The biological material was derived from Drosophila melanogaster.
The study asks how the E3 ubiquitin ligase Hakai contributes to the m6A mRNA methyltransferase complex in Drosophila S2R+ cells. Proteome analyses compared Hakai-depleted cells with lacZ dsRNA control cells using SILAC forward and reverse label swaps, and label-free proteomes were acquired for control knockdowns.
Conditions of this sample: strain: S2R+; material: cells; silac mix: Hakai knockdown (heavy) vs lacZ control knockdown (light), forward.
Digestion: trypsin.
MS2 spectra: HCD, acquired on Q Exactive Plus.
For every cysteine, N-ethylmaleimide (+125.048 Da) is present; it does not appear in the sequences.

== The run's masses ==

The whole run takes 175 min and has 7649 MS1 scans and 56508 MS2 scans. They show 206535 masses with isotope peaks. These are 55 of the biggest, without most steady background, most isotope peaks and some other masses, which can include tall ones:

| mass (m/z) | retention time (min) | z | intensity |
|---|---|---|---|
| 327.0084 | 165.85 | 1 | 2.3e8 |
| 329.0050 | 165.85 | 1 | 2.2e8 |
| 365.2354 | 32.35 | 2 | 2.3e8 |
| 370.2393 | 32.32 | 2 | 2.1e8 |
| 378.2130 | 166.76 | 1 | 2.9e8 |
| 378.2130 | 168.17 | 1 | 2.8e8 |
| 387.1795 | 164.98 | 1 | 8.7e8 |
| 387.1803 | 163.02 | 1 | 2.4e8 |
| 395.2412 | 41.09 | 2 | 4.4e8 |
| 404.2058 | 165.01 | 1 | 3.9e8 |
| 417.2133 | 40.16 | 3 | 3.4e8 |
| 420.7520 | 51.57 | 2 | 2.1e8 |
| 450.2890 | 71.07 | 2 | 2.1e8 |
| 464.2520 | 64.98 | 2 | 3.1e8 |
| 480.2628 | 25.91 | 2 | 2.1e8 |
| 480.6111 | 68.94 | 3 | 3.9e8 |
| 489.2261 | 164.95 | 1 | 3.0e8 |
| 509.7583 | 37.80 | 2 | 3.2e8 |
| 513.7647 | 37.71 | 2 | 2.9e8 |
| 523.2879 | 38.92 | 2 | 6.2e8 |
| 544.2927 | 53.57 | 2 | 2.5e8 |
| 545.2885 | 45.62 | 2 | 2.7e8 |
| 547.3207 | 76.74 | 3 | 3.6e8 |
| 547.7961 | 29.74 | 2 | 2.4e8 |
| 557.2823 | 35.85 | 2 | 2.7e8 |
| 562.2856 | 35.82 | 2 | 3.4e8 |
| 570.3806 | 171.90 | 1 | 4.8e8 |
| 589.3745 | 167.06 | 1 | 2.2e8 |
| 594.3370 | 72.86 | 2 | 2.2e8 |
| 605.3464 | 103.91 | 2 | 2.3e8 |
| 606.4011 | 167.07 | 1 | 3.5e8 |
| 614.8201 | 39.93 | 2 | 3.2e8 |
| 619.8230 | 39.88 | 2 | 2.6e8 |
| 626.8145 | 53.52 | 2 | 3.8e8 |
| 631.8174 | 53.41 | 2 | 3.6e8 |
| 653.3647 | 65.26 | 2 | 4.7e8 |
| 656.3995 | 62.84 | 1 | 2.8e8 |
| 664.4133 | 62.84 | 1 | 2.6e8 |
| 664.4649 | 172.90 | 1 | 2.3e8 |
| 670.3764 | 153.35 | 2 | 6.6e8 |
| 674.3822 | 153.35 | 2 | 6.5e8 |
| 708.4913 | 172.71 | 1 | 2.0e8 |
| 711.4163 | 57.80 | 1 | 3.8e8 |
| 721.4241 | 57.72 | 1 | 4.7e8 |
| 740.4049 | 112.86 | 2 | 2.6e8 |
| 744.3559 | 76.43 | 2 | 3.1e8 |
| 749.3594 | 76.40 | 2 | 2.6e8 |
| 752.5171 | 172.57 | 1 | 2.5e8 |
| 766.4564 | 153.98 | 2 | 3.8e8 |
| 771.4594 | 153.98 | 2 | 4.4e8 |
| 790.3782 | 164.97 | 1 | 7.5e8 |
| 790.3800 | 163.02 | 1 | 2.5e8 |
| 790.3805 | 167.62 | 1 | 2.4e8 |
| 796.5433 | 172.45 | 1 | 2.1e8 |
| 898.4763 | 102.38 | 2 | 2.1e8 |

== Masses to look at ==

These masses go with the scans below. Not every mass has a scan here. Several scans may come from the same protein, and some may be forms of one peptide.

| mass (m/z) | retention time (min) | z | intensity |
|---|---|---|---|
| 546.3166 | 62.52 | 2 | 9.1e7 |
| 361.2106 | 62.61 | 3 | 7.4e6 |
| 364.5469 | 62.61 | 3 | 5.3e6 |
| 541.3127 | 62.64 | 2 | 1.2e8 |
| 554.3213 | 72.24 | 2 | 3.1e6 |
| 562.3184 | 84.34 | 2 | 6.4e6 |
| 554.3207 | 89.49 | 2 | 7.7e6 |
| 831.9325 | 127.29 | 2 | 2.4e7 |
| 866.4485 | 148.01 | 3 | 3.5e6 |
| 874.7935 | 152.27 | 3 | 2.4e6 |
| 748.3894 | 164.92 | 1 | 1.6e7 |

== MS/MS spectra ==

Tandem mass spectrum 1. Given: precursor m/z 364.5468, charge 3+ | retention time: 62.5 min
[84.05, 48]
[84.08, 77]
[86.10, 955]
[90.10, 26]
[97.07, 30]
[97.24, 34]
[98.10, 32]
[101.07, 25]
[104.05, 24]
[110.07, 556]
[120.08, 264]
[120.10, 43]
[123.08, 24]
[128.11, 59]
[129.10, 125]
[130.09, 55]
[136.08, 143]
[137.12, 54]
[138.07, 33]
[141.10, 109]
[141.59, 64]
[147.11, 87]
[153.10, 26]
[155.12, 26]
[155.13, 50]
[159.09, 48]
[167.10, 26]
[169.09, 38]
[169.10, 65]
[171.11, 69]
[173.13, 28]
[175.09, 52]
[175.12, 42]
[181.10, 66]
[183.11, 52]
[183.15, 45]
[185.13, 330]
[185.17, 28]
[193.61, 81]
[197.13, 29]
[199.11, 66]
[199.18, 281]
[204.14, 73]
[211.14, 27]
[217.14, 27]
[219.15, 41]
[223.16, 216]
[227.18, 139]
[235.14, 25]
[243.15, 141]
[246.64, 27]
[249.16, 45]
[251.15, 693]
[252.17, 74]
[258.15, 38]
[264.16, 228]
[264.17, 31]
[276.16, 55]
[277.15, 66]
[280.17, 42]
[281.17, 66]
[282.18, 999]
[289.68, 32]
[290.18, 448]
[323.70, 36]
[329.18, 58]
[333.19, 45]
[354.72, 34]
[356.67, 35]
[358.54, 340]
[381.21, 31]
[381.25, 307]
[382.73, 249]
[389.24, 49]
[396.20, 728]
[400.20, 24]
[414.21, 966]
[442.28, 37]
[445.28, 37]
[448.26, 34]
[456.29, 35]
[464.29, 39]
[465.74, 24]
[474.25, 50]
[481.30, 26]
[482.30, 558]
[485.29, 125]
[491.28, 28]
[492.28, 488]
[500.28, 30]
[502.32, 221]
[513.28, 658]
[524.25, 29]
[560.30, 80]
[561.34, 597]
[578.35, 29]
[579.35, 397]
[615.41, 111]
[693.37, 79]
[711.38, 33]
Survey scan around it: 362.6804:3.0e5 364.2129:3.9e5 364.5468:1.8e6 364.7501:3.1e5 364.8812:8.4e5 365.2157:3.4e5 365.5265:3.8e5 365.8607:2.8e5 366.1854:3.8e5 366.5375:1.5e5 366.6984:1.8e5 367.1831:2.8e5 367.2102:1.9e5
Leading candidate: HLYVPTVPR(+10)
Probability correct: 0.99
Source protein: transketolase (Tkt, Q9VHN7)
Labelled peaks: 86.10 is immonium L/I, 110.07 is immonium H, 136.08 is immonium Y, 141.59 is y2 2+, 171.11 is PT-CO internal, 181.10 is PT-H2O internal, 185.13 is y1, 197.13 is VP internal, 199.11 is PT internal, 223.16 is a2, 249.16 is LY-CO internal, 251.15 is b2, 264.17 is y2-H2O, 277.15 is LY internal, 281.17 is y5-H2O 2+, 282.18 is y2, 290.18 is y5 2+, 358.54 is prec-H2O 3+, 381.25 is y3, 396.20 is b3-H2O, 414.21 is b3, 464.29 is y4-H2O, 482.30 is y4, 485.29 is a4, 513.28 is b4, 561.34 is y5-H2O, 579.35 is y5, 693.37 is b6-H2O, 711.38 is b6

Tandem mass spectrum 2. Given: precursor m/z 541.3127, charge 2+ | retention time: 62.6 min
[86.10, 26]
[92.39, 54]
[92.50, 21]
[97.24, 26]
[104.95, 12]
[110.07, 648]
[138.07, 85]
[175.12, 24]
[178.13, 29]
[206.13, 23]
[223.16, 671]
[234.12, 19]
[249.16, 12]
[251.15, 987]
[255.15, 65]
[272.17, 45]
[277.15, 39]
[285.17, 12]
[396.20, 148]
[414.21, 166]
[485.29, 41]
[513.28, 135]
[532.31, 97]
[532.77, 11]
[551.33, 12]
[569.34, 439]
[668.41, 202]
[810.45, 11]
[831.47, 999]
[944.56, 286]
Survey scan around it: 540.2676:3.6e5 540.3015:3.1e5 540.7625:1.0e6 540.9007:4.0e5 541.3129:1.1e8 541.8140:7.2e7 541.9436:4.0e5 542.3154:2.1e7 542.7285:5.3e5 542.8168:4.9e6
Compared with scan 1, the neutral mass is about 10.01 Da lighter. The peaks in common include that scan's b2, b3 and b4. Moved by the same mass, divided by the ion's charge: scan 1's y1 to 175.12, y2 to 272.17, y5 to 569.34, y5 2+ to 285.17.
Leading candidate: HLYVPTVPR
Probability correct: 0.99
Source protein: transketolase (Tkt, Q9VHN7)
Labelled peaks: 86.10 is immonium L/I, 110.07 is immonium H, 175.12 is y1, 223.16 is a2, 249.16 is LY-CO internal, 251.15 is b2, 255.15 is y2-NH3, 272.17 is y2, 277.15 is LY internal, 285.17 is y5 2+, 396.20 is b3-H2O, 414.21 is b3, 485.29 is a4, 513.28 is b4, 532.31 is prec-H2O 2+, 551.33 is y5-H2O, 569.34 is y5, 668.41 is y6, 810.45 is b7, 831.47 is y7, 944.56 is y8

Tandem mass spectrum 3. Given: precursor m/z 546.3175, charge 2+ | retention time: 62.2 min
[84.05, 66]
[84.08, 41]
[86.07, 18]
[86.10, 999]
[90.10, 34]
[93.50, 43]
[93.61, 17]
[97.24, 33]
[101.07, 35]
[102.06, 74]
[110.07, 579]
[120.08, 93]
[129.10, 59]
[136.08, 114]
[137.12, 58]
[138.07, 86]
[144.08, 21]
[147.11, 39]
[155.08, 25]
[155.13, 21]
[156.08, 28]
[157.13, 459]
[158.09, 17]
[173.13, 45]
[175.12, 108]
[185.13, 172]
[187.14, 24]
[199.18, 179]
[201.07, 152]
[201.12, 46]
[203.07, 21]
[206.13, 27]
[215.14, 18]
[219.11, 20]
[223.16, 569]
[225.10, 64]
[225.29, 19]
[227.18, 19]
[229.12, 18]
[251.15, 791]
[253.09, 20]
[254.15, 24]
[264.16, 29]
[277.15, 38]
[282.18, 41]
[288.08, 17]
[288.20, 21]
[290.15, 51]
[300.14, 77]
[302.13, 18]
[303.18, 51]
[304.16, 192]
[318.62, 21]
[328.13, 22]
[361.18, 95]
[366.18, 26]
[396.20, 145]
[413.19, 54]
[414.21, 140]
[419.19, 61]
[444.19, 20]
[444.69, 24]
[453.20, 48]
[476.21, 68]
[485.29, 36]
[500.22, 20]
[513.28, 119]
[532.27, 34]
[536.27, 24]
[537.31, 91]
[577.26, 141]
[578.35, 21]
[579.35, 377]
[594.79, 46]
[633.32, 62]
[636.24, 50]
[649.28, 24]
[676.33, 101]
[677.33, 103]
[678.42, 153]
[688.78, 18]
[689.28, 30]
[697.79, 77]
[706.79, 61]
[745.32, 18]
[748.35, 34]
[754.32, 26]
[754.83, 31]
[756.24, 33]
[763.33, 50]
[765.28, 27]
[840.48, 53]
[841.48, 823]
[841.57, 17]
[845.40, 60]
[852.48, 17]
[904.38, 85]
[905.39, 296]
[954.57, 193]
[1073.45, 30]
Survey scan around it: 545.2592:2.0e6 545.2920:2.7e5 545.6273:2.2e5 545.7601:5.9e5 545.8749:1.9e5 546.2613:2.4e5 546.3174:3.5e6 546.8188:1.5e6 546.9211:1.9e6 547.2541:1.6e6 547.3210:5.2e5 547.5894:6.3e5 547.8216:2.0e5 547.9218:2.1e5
The same neutral mass as scan 1, in a different charge state and at about the same time. Recurring here: that scan's b2, b3, b4, y1, y2 and y5.
Leading candidate: HLYVPTVPR(+10)
Probability correct: 0.99
Source protein: transketolase (Tkt, Q9VHN7)
Labelled peaks: 86.10 is immonium L/I, 110.07 is immonium H, 136.08 is immonium Y, 173.13 is TV-CO internal, 185.13 is y1, 201.12 is TV internal, 223.16 is a2, 251.15 is b2, 277.15 is LY internal, 282.18 is y2, 396.20 is b3-H2O, 414.21 is b3, 485.29 is a4, 513.28 is b4, 537.31 is prec-H2O 2+, 579.35 is y5, 678.42 is y6, 841.48 is y7, 954.57 is y8

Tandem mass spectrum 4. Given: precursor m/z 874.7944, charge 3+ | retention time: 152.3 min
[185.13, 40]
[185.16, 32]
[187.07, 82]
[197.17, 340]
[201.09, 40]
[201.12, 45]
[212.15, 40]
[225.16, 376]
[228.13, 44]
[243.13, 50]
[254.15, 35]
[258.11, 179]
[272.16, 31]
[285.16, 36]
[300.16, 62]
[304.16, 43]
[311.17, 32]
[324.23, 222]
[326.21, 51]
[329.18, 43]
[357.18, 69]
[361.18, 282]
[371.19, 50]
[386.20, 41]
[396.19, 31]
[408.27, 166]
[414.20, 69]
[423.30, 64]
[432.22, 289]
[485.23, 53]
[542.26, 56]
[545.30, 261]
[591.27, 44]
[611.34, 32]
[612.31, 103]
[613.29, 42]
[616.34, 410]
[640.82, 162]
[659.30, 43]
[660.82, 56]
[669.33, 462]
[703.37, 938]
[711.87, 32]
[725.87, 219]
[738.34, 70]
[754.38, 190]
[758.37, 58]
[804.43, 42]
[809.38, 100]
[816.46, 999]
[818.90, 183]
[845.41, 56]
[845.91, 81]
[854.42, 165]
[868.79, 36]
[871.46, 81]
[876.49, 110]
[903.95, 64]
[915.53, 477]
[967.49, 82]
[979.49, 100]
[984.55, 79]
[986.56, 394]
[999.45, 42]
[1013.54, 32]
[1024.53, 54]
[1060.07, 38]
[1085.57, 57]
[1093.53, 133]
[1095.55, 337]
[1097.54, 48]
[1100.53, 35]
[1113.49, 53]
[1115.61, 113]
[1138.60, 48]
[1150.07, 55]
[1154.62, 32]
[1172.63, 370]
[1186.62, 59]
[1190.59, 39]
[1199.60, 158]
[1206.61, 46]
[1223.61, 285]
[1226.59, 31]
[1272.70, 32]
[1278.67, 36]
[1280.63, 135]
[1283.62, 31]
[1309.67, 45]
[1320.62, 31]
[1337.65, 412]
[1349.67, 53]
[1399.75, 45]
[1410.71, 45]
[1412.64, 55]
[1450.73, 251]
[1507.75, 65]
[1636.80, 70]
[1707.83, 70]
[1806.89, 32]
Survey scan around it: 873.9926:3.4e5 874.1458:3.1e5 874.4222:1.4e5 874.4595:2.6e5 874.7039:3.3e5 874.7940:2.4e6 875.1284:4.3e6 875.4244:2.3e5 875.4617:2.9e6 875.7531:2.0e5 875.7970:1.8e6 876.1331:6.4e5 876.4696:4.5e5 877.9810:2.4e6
Leading candidate: unidentified

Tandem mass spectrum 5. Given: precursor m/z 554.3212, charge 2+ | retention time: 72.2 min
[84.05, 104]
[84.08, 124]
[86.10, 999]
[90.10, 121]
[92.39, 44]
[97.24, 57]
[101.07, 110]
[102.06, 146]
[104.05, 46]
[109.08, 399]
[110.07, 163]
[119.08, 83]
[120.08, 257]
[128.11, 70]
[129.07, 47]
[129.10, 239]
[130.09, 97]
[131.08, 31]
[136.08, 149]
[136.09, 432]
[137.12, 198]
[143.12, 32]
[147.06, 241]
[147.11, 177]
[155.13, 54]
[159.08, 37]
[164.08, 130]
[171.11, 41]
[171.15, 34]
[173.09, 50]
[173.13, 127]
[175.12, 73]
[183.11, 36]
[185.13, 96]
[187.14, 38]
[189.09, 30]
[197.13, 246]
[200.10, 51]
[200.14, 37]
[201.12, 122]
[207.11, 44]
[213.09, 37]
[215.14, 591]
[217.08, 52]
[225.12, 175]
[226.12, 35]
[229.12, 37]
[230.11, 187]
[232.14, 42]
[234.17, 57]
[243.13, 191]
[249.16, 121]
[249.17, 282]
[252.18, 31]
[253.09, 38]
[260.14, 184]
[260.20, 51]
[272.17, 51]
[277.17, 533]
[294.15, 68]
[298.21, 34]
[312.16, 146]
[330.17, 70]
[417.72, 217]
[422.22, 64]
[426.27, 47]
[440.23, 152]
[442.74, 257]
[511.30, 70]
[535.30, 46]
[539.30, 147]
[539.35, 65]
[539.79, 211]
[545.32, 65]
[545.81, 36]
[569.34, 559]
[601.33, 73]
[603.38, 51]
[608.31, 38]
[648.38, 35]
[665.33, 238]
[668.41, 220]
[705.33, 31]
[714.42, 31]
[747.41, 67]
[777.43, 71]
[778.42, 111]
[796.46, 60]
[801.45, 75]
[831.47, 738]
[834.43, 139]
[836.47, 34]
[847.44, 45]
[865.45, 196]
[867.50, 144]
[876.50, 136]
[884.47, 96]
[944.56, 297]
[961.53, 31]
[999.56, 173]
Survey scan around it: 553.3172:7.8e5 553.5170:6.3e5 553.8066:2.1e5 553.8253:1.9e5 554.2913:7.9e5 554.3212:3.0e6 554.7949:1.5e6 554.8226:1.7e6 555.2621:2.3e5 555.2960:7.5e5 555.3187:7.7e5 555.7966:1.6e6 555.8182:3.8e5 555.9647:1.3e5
Relative to scan 2, the neutral mass is about 26.02 Da heavier. Recurring here: that scan's y1, y2, y5, y6, y7 and y8. Shifted by that mass: that scan's b2 to 277.17, b3 to 440.23, b4 to 539.30, b7 to 836.47.
Leading candidate: (+26)-HLYVPTVPR
Probability correct: 0.60
Source protein: transketolase (Tkt, Q9VHN7), if the peptide is right
Labelled peaks: 86.10 is immonium L/I, 110.07 is immonium H, 136.08 is immonium Y, 136.09 is a1, 164.08 is b1, 175.12 is y1, 249.17 is a2, 272.17 is y2, 277.17 is b2, 422.22 is b3-H2O, 440.23 is b3, 511.30 is a4, 539.30 is b4, 545.32 is prec-H2O 2+, 545.81 is prec-NH3 2+, 569.34 is y5, 668.41 is y6, 831.47 is y7, 836.47 is b7, 944.56 is y8

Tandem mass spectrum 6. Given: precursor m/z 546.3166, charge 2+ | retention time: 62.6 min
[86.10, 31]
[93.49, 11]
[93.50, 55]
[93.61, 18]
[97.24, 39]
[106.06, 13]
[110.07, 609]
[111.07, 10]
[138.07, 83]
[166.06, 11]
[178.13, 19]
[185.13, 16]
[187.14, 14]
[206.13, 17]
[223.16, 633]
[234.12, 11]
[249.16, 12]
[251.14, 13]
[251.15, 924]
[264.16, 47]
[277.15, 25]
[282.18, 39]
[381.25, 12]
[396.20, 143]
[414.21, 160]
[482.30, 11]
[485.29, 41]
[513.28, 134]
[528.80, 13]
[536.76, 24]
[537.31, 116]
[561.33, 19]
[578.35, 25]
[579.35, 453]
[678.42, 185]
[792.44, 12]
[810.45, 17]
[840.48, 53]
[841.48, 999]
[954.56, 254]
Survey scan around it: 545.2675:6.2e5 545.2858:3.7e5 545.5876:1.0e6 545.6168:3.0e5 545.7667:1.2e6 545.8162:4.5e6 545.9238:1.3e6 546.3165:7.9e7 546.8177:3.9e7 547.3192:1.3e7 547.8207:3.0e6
The same neutral mass as scan 1, in a different charge state and at about the same time. The peaks in common include that scan's b2, b3, b4, y1, y2, y3, y4 and y5.
Leading candidate: HLYVPTVPR(+10)
Probability correct: 0.99
Source protein: transketolase (Tkt, Q9VHN7)
Labelled peaks: 86.10 is immonium L/I, 110.07 is immonium H, 185.13 is y1, 223.16 is a2, 249.16 is LY-CO internal, 251.15 is b2, 277.15 is LY internal, 282.18 is y2, 381.25 is y3, 396.20 is b3-H2O, 414.21 is b3, 482.30 is y4, 485.29 is a4, 513.28 is b4, 537.31 is prec-H2O 2+, 579.35 is y5, 678.42 is y6, 792.44 is b7-H2O, 810.45 is b7, 841.48 is y7, 954.56 is y8

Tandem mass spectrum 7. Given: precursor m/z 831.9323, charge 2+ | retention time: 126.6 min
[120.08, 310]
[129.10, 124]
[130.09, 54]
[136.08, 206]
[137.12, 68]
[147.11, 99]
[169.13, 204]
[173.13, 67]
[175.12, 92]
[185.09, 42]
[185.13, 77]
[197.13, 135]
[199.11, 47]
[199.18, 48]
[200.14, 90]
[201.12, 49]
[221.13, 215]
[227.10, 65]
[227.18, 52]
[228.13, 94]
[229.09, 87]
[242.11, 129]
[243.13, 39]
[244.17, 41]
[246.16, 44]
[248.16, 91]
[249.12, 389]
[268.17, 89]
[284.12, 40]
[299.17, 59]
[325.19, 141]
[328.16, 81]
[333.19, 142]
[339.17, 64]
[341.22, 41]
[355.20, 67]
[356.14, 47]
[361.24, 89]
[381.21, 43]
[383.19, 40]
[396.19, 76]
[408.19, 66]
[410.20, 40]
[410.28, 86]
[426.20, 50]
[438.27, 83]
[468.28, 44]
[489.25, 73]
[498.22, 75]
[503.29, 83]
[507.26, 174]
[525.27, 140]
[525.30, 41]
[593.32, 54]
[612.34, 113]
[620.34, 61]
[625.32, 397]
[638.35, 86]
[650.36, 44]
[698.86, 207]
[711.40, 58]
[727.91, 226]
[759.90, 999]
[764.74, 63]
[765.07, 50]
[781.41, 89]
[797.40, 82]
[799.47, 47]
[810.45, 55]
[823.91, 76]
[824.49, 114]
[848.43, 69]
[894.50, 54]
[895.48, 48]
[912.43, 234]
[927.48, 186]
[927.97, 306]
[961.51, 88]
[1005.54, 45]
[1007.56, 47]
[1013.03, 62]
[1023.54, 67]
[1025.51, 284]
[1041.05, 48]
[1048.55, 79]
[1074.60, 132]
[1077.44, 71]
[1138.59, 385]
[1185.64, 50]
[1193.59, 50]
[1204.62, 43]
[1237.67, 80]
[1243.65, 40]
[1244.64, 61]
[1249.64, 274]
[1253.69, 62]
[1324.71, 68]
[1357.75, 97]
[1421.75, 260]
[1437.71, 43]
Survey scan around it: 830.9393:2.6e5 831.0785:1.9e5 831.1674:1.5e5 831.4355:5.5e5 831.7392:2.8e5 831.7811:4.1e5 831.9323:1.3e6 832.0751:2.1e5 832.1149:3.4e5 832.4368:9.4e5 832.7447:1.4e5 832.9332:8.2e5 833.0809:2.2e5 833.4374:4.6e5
Leading candidate: SGPPSVLIDM(ox)FGISAR
Probability correct: 0.99
Source protein: transketolase (Tkt, Q9VHN7)
Labelled peaks: 120.08 is immonium F, 175.12 is y1, 242.11 is b3, 246.16 is y2, 333.19 is y3, 339.17 is b4, 381.21 is PPSV internal, 408.19 is b5-H2O, 426.20 is b5, 503.29 is y5, 507.26 is b6-H2O, 525.27 is b6, 620.34 is b7-H2O, 638.35 is b7, 650.36 is y6, 727.91 is y14-CH4SO 2+, 759.90 is y14 2+, 797.40 is y7, 848.43 is y8-CH4SO, 912.43 is y8, 961.51 is y9-CH4SO, 1025.51 is y9, 1074.60 is y10-CH4SO, 1138.59 is y10, 1237.67 is y11, 1357.75 is y13-CH4SO, 1421.75 is y13

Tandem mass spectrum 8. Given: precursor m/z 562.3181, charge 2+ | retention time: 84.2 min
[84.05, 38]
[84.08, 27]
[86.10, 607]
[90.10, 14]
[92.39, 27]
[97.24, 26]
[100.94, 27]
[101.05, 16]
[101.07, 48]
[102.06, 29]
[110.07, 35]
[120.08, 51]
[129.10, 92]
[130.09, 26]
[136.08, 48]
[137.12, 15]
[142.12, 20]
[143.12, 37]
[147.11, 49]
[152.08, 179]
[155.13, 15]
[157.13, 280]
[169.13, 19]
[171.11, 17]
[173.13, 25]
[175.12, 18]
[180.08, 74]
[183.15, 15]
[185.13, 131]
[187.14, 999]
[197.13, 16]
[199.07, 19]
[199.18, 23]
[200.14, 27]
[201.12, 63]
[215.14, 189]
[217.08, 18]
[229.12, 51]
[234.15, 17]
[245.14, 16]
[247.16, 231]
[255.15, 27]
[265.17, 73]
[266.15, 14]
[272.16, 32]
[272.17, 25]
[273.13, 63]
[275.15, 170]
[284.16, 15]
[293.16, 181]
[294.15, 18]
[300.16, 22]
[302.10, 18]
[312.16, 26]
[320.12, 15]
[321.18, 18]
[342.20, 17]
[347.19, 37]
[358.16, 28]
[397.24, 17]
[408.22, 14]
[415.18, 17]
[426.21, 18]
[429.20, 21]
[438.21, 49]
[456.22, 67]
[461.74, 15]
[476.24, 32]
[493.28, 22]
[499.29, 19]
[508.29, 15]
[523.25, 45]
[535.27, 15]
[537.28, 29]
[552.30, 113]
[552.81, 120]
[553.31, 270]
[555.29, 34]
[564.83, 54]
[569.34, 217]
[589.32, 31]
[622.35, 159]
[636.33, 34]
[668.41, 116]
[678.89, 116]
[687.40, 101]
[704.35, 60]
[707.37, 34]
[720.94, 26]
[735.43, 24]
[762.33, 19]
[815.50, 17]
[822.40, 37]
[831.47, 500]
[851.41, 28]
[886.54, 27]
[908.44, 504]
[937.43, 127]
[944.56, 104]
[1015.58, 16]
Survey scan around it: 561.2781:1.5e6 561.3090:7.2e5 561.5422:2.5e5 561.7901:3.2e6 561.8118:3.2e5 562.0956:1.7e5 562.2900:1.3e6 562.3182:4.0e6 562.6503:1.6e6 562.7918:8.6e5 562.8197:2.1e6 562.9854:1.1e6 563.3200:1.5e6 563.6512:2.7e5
Against scan 2, the neutral mass is about 42.01 Da heavier. Shared peaks include that scan's y1, y2, y5, y6, y7 and y8. Shifted by that mass: scan 2's b2 to 293.16, b3 to 456.22, b4 to 555.29.
Leading candidate: (ac)-HLYVPTVPR
Probability correct: 0.85
Source protein: transketolase (Tkt, Q9VHN7)
Labelled peaks: 86.10 is immonium L/I, 110.07 is immonium H, 136.08 is immonium Y, 152.08 is a1, 175.12 is y1, 180.08 is b1, 255.15 is y2-NH3, 265.17 is a2, 272.17 is y2, 275.15 is b2-H2O, 293.16 is b2, 397.24 is VPTV internal, 438.21 is b3-H2O, 456.22 is b3, 537.28 is b4-H2O, 553.31 is prec-H2O 2+, 555.29 is b4, 569.34 is y5, 668.41 is y6, 831.47 is y7, 944.56 is y8

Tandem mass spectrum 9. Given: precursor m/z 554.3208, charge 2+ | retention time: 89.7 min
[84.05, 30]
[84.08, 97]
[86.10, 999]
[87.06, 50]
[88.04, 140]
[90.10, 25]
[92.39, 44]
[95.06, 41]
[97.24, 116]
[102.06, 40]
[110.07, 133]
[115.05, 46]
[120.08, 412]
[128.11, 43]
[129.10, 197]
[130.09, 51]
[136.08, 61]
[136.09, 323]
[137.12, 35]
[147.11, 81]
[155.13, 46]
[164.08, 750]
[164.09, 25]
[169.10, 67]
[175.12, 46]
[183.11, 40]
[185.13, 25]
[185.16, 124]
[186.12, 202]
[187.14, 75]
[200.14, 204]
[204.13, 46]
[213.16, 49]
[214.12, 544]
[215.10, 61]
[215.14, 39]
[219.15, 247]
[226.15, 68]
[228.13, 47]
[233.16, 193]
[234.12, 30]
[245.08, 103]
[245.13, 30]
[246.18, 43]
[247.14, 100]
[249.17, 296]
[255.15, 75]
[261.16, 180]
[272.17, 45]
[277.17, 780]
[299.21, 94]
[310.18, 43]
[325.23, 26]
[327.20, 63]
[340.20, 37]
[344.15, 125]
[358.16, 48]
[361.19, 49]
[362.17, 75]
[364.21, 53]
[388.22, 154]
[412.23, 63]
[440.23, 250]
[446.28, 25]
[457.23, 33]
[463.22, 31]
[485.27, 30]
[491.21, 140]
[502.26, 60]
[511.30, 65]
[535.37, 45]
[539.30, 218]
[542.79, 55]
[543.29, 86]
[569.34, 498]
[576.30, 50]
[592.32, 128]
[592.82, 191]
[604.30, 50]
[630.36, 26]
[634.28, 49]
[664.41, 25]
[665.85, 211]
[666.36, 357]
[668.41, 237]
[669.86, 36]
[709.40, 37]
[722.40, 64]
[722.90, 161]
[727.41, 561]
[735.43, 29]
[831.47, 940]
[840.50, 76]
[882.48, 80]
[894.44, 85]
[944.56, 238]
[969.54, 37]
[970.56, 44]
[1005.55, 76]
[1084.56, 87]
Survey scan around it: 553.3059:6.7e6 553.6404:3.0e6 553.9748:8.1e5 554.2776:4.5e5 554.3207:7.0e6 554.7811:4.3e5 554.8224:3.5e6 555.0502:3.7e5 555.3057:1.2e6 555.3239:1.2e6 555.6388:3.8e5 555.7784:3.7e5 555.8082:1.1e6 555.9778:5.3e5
Relative to scan 2, the neutral mass is about 26.02 Da heavier. Recurring here: scan 2's y1, y2, y5, y6, y7 and y8. Moved by the same mass: that scan's b2 to 277.17, b3 to 440.23, b4 to 539.30.
Leading candidate: (+26)-HLYVPTVPR
Probability correct: 0.85
Source protein: transketolase (Tkt, Q9VHN7)
Labelled peaks: 86.10 is immonium L/I, 110.07 is immonium H, 136.08 is immonium Y, 136.09 is a1, 164.08 is b1, 175.12 is y1, 228.13 is y4-NH3 2+, 249.17 is a2, 255.15 is y2-NH3, 272.17 is y2, 277.17 is b2, 412.23 is a3, 440.23 is b3, 511.30 is a4, 539.30 is b4, 569.34 is y5, 668.41 is y6, 831.47 is y7, 944.56 is y8

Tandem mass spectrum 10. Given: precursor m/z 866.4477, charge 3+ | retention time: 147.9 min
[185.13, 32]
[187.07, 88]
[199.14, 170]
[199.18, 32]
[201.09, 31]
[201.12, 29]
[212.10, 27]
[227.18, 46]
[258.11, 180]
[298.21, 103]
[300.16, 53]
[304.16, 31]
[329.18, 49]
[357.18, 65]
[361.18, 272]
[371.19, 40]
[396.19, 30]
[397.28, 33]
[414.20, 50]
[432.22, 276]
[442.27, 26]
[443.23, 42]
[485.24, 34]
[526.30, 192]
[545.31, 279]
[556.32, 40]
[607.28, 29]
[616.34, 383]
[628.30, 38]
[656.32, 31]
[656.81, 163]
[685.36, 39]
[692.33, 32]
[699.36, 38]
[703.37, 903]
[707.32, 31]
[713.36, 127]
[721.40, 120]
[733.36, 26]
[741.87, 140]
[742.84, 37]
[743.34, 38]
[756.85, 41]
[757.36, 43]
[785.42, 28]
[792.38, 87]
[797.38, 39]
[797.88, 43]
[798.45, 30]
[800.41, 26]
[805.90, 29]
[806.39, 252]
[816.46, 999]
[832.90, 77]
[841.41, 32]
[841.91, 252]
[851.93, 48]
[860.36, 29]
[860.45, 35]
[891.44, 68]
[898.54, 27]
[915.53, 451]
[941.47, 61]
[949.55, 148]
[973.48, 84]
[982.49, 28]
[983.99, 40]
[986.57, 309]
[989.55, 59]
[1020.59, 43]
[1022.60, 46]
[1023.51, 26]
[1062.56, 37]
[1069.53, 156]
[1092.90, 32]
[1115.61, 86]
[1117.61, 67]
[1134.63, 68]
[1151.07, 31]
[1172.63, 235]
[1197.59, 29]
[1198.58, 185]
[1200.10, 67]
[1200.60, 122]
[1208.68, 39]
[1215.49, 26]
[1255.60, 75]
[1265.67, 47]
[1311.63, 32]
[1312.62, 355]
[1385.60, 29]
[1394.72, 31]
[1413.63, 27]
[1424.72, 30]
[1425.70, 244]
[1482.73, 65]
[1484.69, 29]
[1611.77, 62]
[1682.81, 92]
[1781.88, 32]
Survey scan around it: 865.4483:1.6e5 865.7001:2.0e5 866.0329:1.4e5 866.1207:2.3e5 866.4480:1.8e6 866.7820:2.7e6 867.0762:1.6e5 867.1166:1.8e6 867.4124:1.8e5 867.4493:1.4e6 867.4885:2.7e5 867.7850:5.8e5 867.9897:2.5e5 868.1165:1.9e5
Leading candidate: VVVVEDHYQQ(deam)GGLGEAVLSALAGER
Probability correct: 0.95
Source protein: transketolase (Tkt, Q9VHN7)
Labelled peaks: 185.13 is AL internal, 187.07 is Q(deam)G internal, 199.14 is b2, 201.09 is EA internal, 201.12 is LS internal, 258.11 is QQ(deam) internal, 298.21 is b3, 300.16 is LGE internal, 304.16 is y2, 357.18 is Q(deam)GGL internal, 361.18 is y3, 371.19 is LGEA internal, 397.28 is b4, 432.22 is y4, 545.31 is y5, 616.34 is y6, 628.30 is b11 2+, 656.81 is b12 2+, 685.36 is y7-H2O, 703.37 is y7, 713.36 is b13 2+, 733.36 is b14-NH3 2+, 741.87 is b14 2+, 797.38 is b15-H2O 2+, 797.88 is b15-H2O 2+ iso1, 798.45 is y8-H2O, 806.39 is b15 2+, 816.46 is y8, 832.90 is b16-H2O 2+, 841.91 is b16 2+, 860.45 is prec-H2O 3+, 891.44 is b17 2+, 915.53 is y9, 941.47 is b8, 982.49 is b19-H2O 2+, 986.57 is y10, 1069.53 is b9, 1115.61 is y11, 1172.63 is y12, 1198.58 is b10, 1200.10 is y23 2+, 1200.60 is y23 2+ iso1, 1255.60 is b11, 1312.62 is b12, 1425.70 is b13, 1482.73 is b14, 1611.77 is b15, 1682.81 is b16, 1781.88 is b17

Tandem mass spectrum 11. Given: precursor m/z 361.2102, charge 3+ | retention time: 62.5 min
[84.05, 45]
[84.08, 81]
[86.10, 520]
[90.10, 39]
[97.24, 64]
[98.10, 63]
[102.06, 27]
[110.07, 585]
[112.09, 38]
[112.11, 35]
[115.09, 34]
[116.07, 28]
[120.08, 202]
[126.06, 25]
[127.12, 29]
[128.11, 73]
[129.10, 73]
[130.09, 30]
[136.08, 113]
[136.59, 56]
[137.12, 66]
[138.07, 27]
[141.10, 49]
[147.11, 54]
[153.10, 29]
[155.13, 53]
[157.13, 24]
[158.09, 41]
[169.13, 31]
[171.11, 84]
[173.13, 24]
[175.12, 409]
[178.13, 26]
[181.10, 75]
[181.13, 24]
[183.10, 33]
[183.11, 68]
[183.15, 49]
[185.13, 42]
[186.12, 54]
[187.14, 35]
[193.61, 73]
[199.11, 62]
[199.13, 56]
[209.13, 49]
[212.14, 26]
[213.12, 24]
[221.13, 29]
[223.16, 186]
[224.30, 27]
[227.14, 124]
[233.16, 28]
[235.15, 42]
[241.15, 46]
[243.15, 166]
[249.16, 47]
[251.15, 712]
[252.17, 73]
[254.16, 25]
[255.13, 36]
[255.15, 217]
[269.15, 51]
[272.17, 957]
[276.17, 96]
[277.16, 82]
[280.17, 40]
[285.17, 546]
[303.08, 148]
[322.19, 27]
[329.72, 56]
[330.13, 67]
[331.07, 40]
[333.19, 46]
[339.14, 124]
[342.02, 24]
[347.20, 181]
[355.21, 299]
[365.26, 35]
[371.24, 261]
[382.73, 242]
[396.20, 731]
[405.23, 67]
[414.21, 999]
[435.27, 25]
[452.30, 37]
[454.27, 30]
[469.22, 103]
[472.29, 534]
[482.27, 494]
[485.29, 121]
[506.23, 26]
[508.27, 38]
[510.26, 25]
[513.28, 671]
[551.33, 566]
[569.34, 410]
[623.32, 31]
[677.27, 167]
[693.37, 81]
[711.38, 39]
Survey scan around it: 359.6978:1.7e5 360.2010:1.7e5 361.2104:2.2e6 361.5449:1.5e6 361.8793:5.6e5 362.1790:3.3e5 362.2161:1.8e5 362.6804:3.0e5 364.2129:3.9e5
The same neutral mass as scan 2, in a different charge state and at about the same time. The peaks in common include that scan's b2, b3, b4, y1, y2, y5 and y5 2+.
Leading candidate: HLYVPTVPR
Probability correct: 0.99
Source protein: transketolase (Tkt, Q9VHN7)
Labelled peaks: 86.10 is immonium L/I, 110.07 is immonium H, 112.09 is immonium R-NH3, 136.08 is immonium Y, 136.59 is y2 2+, 158.09 is y1-NH3, 171.11 is PT-CO internal, 175.12 is y1, 181.10 is PT-H2O internal, 186.12 is y3 2+, 199.11 is PT internal, 223.16 is a2, 249.16 is LY-CO internal, 251.15 is b2, 254.16 is y2-H2O, 255.15 is y2-NH3, 272.17 is y2, 276.17 is y5-H2O 2+, 277.16 is LY internal, 285.17 is y5 2+, 355.21 is prec-H2O 3+, 371.24 is y3, 396.20 is b3-H2O, 414.21 is b3, 454.27 is y4-H2O, 472.29 is y4, 485.29 is a4, 513.28 is b4, 551.33 is y5-H2O, 569.34 is y5, 693.37 is b6-H2O, 711.38 is b6

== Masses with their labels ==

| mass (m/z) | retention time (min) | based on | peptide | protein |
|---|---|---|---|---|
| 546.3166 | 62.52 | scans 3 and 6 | HLYVPTVPR(+10) | Tkt |
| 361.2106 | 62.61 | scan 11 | HLYVPTVPR | Tkt |
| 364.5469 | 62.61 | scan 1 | HLYVPTVPR(+10) | Tkt |
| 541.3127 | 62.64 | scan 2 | HLYVPTVPR | Tkt |
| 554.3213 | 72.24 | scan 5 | (+26)-HLYVPTVPR (uncertain) | Tkt, if the peptide is right |
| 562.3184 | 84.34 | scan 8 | (ac)-HLYVPTVPR | Tkt |
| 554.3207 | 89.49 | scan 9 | (+26)-HLYVPTVPR | Tkt |
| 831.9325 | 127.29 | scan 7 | SGPPSVLIDM(ox)FGISAR | Tkt |
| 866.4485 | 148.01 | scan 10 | VVVVEDHYQQ(deam)GGLGEAVLSALAGER | Tkt |
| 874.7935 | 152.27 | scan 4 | unknown | - |
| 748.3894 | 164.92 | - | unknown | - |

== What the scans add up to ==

- Scans 1, 2, 3, 6, 7, 8, 9, 10 and 11: 3 peptides of transketolase (Tkt, Q9VHN7). These scans cover residues 560-584 and 590-614 of its 626 residues. Scan 5 may belong here too.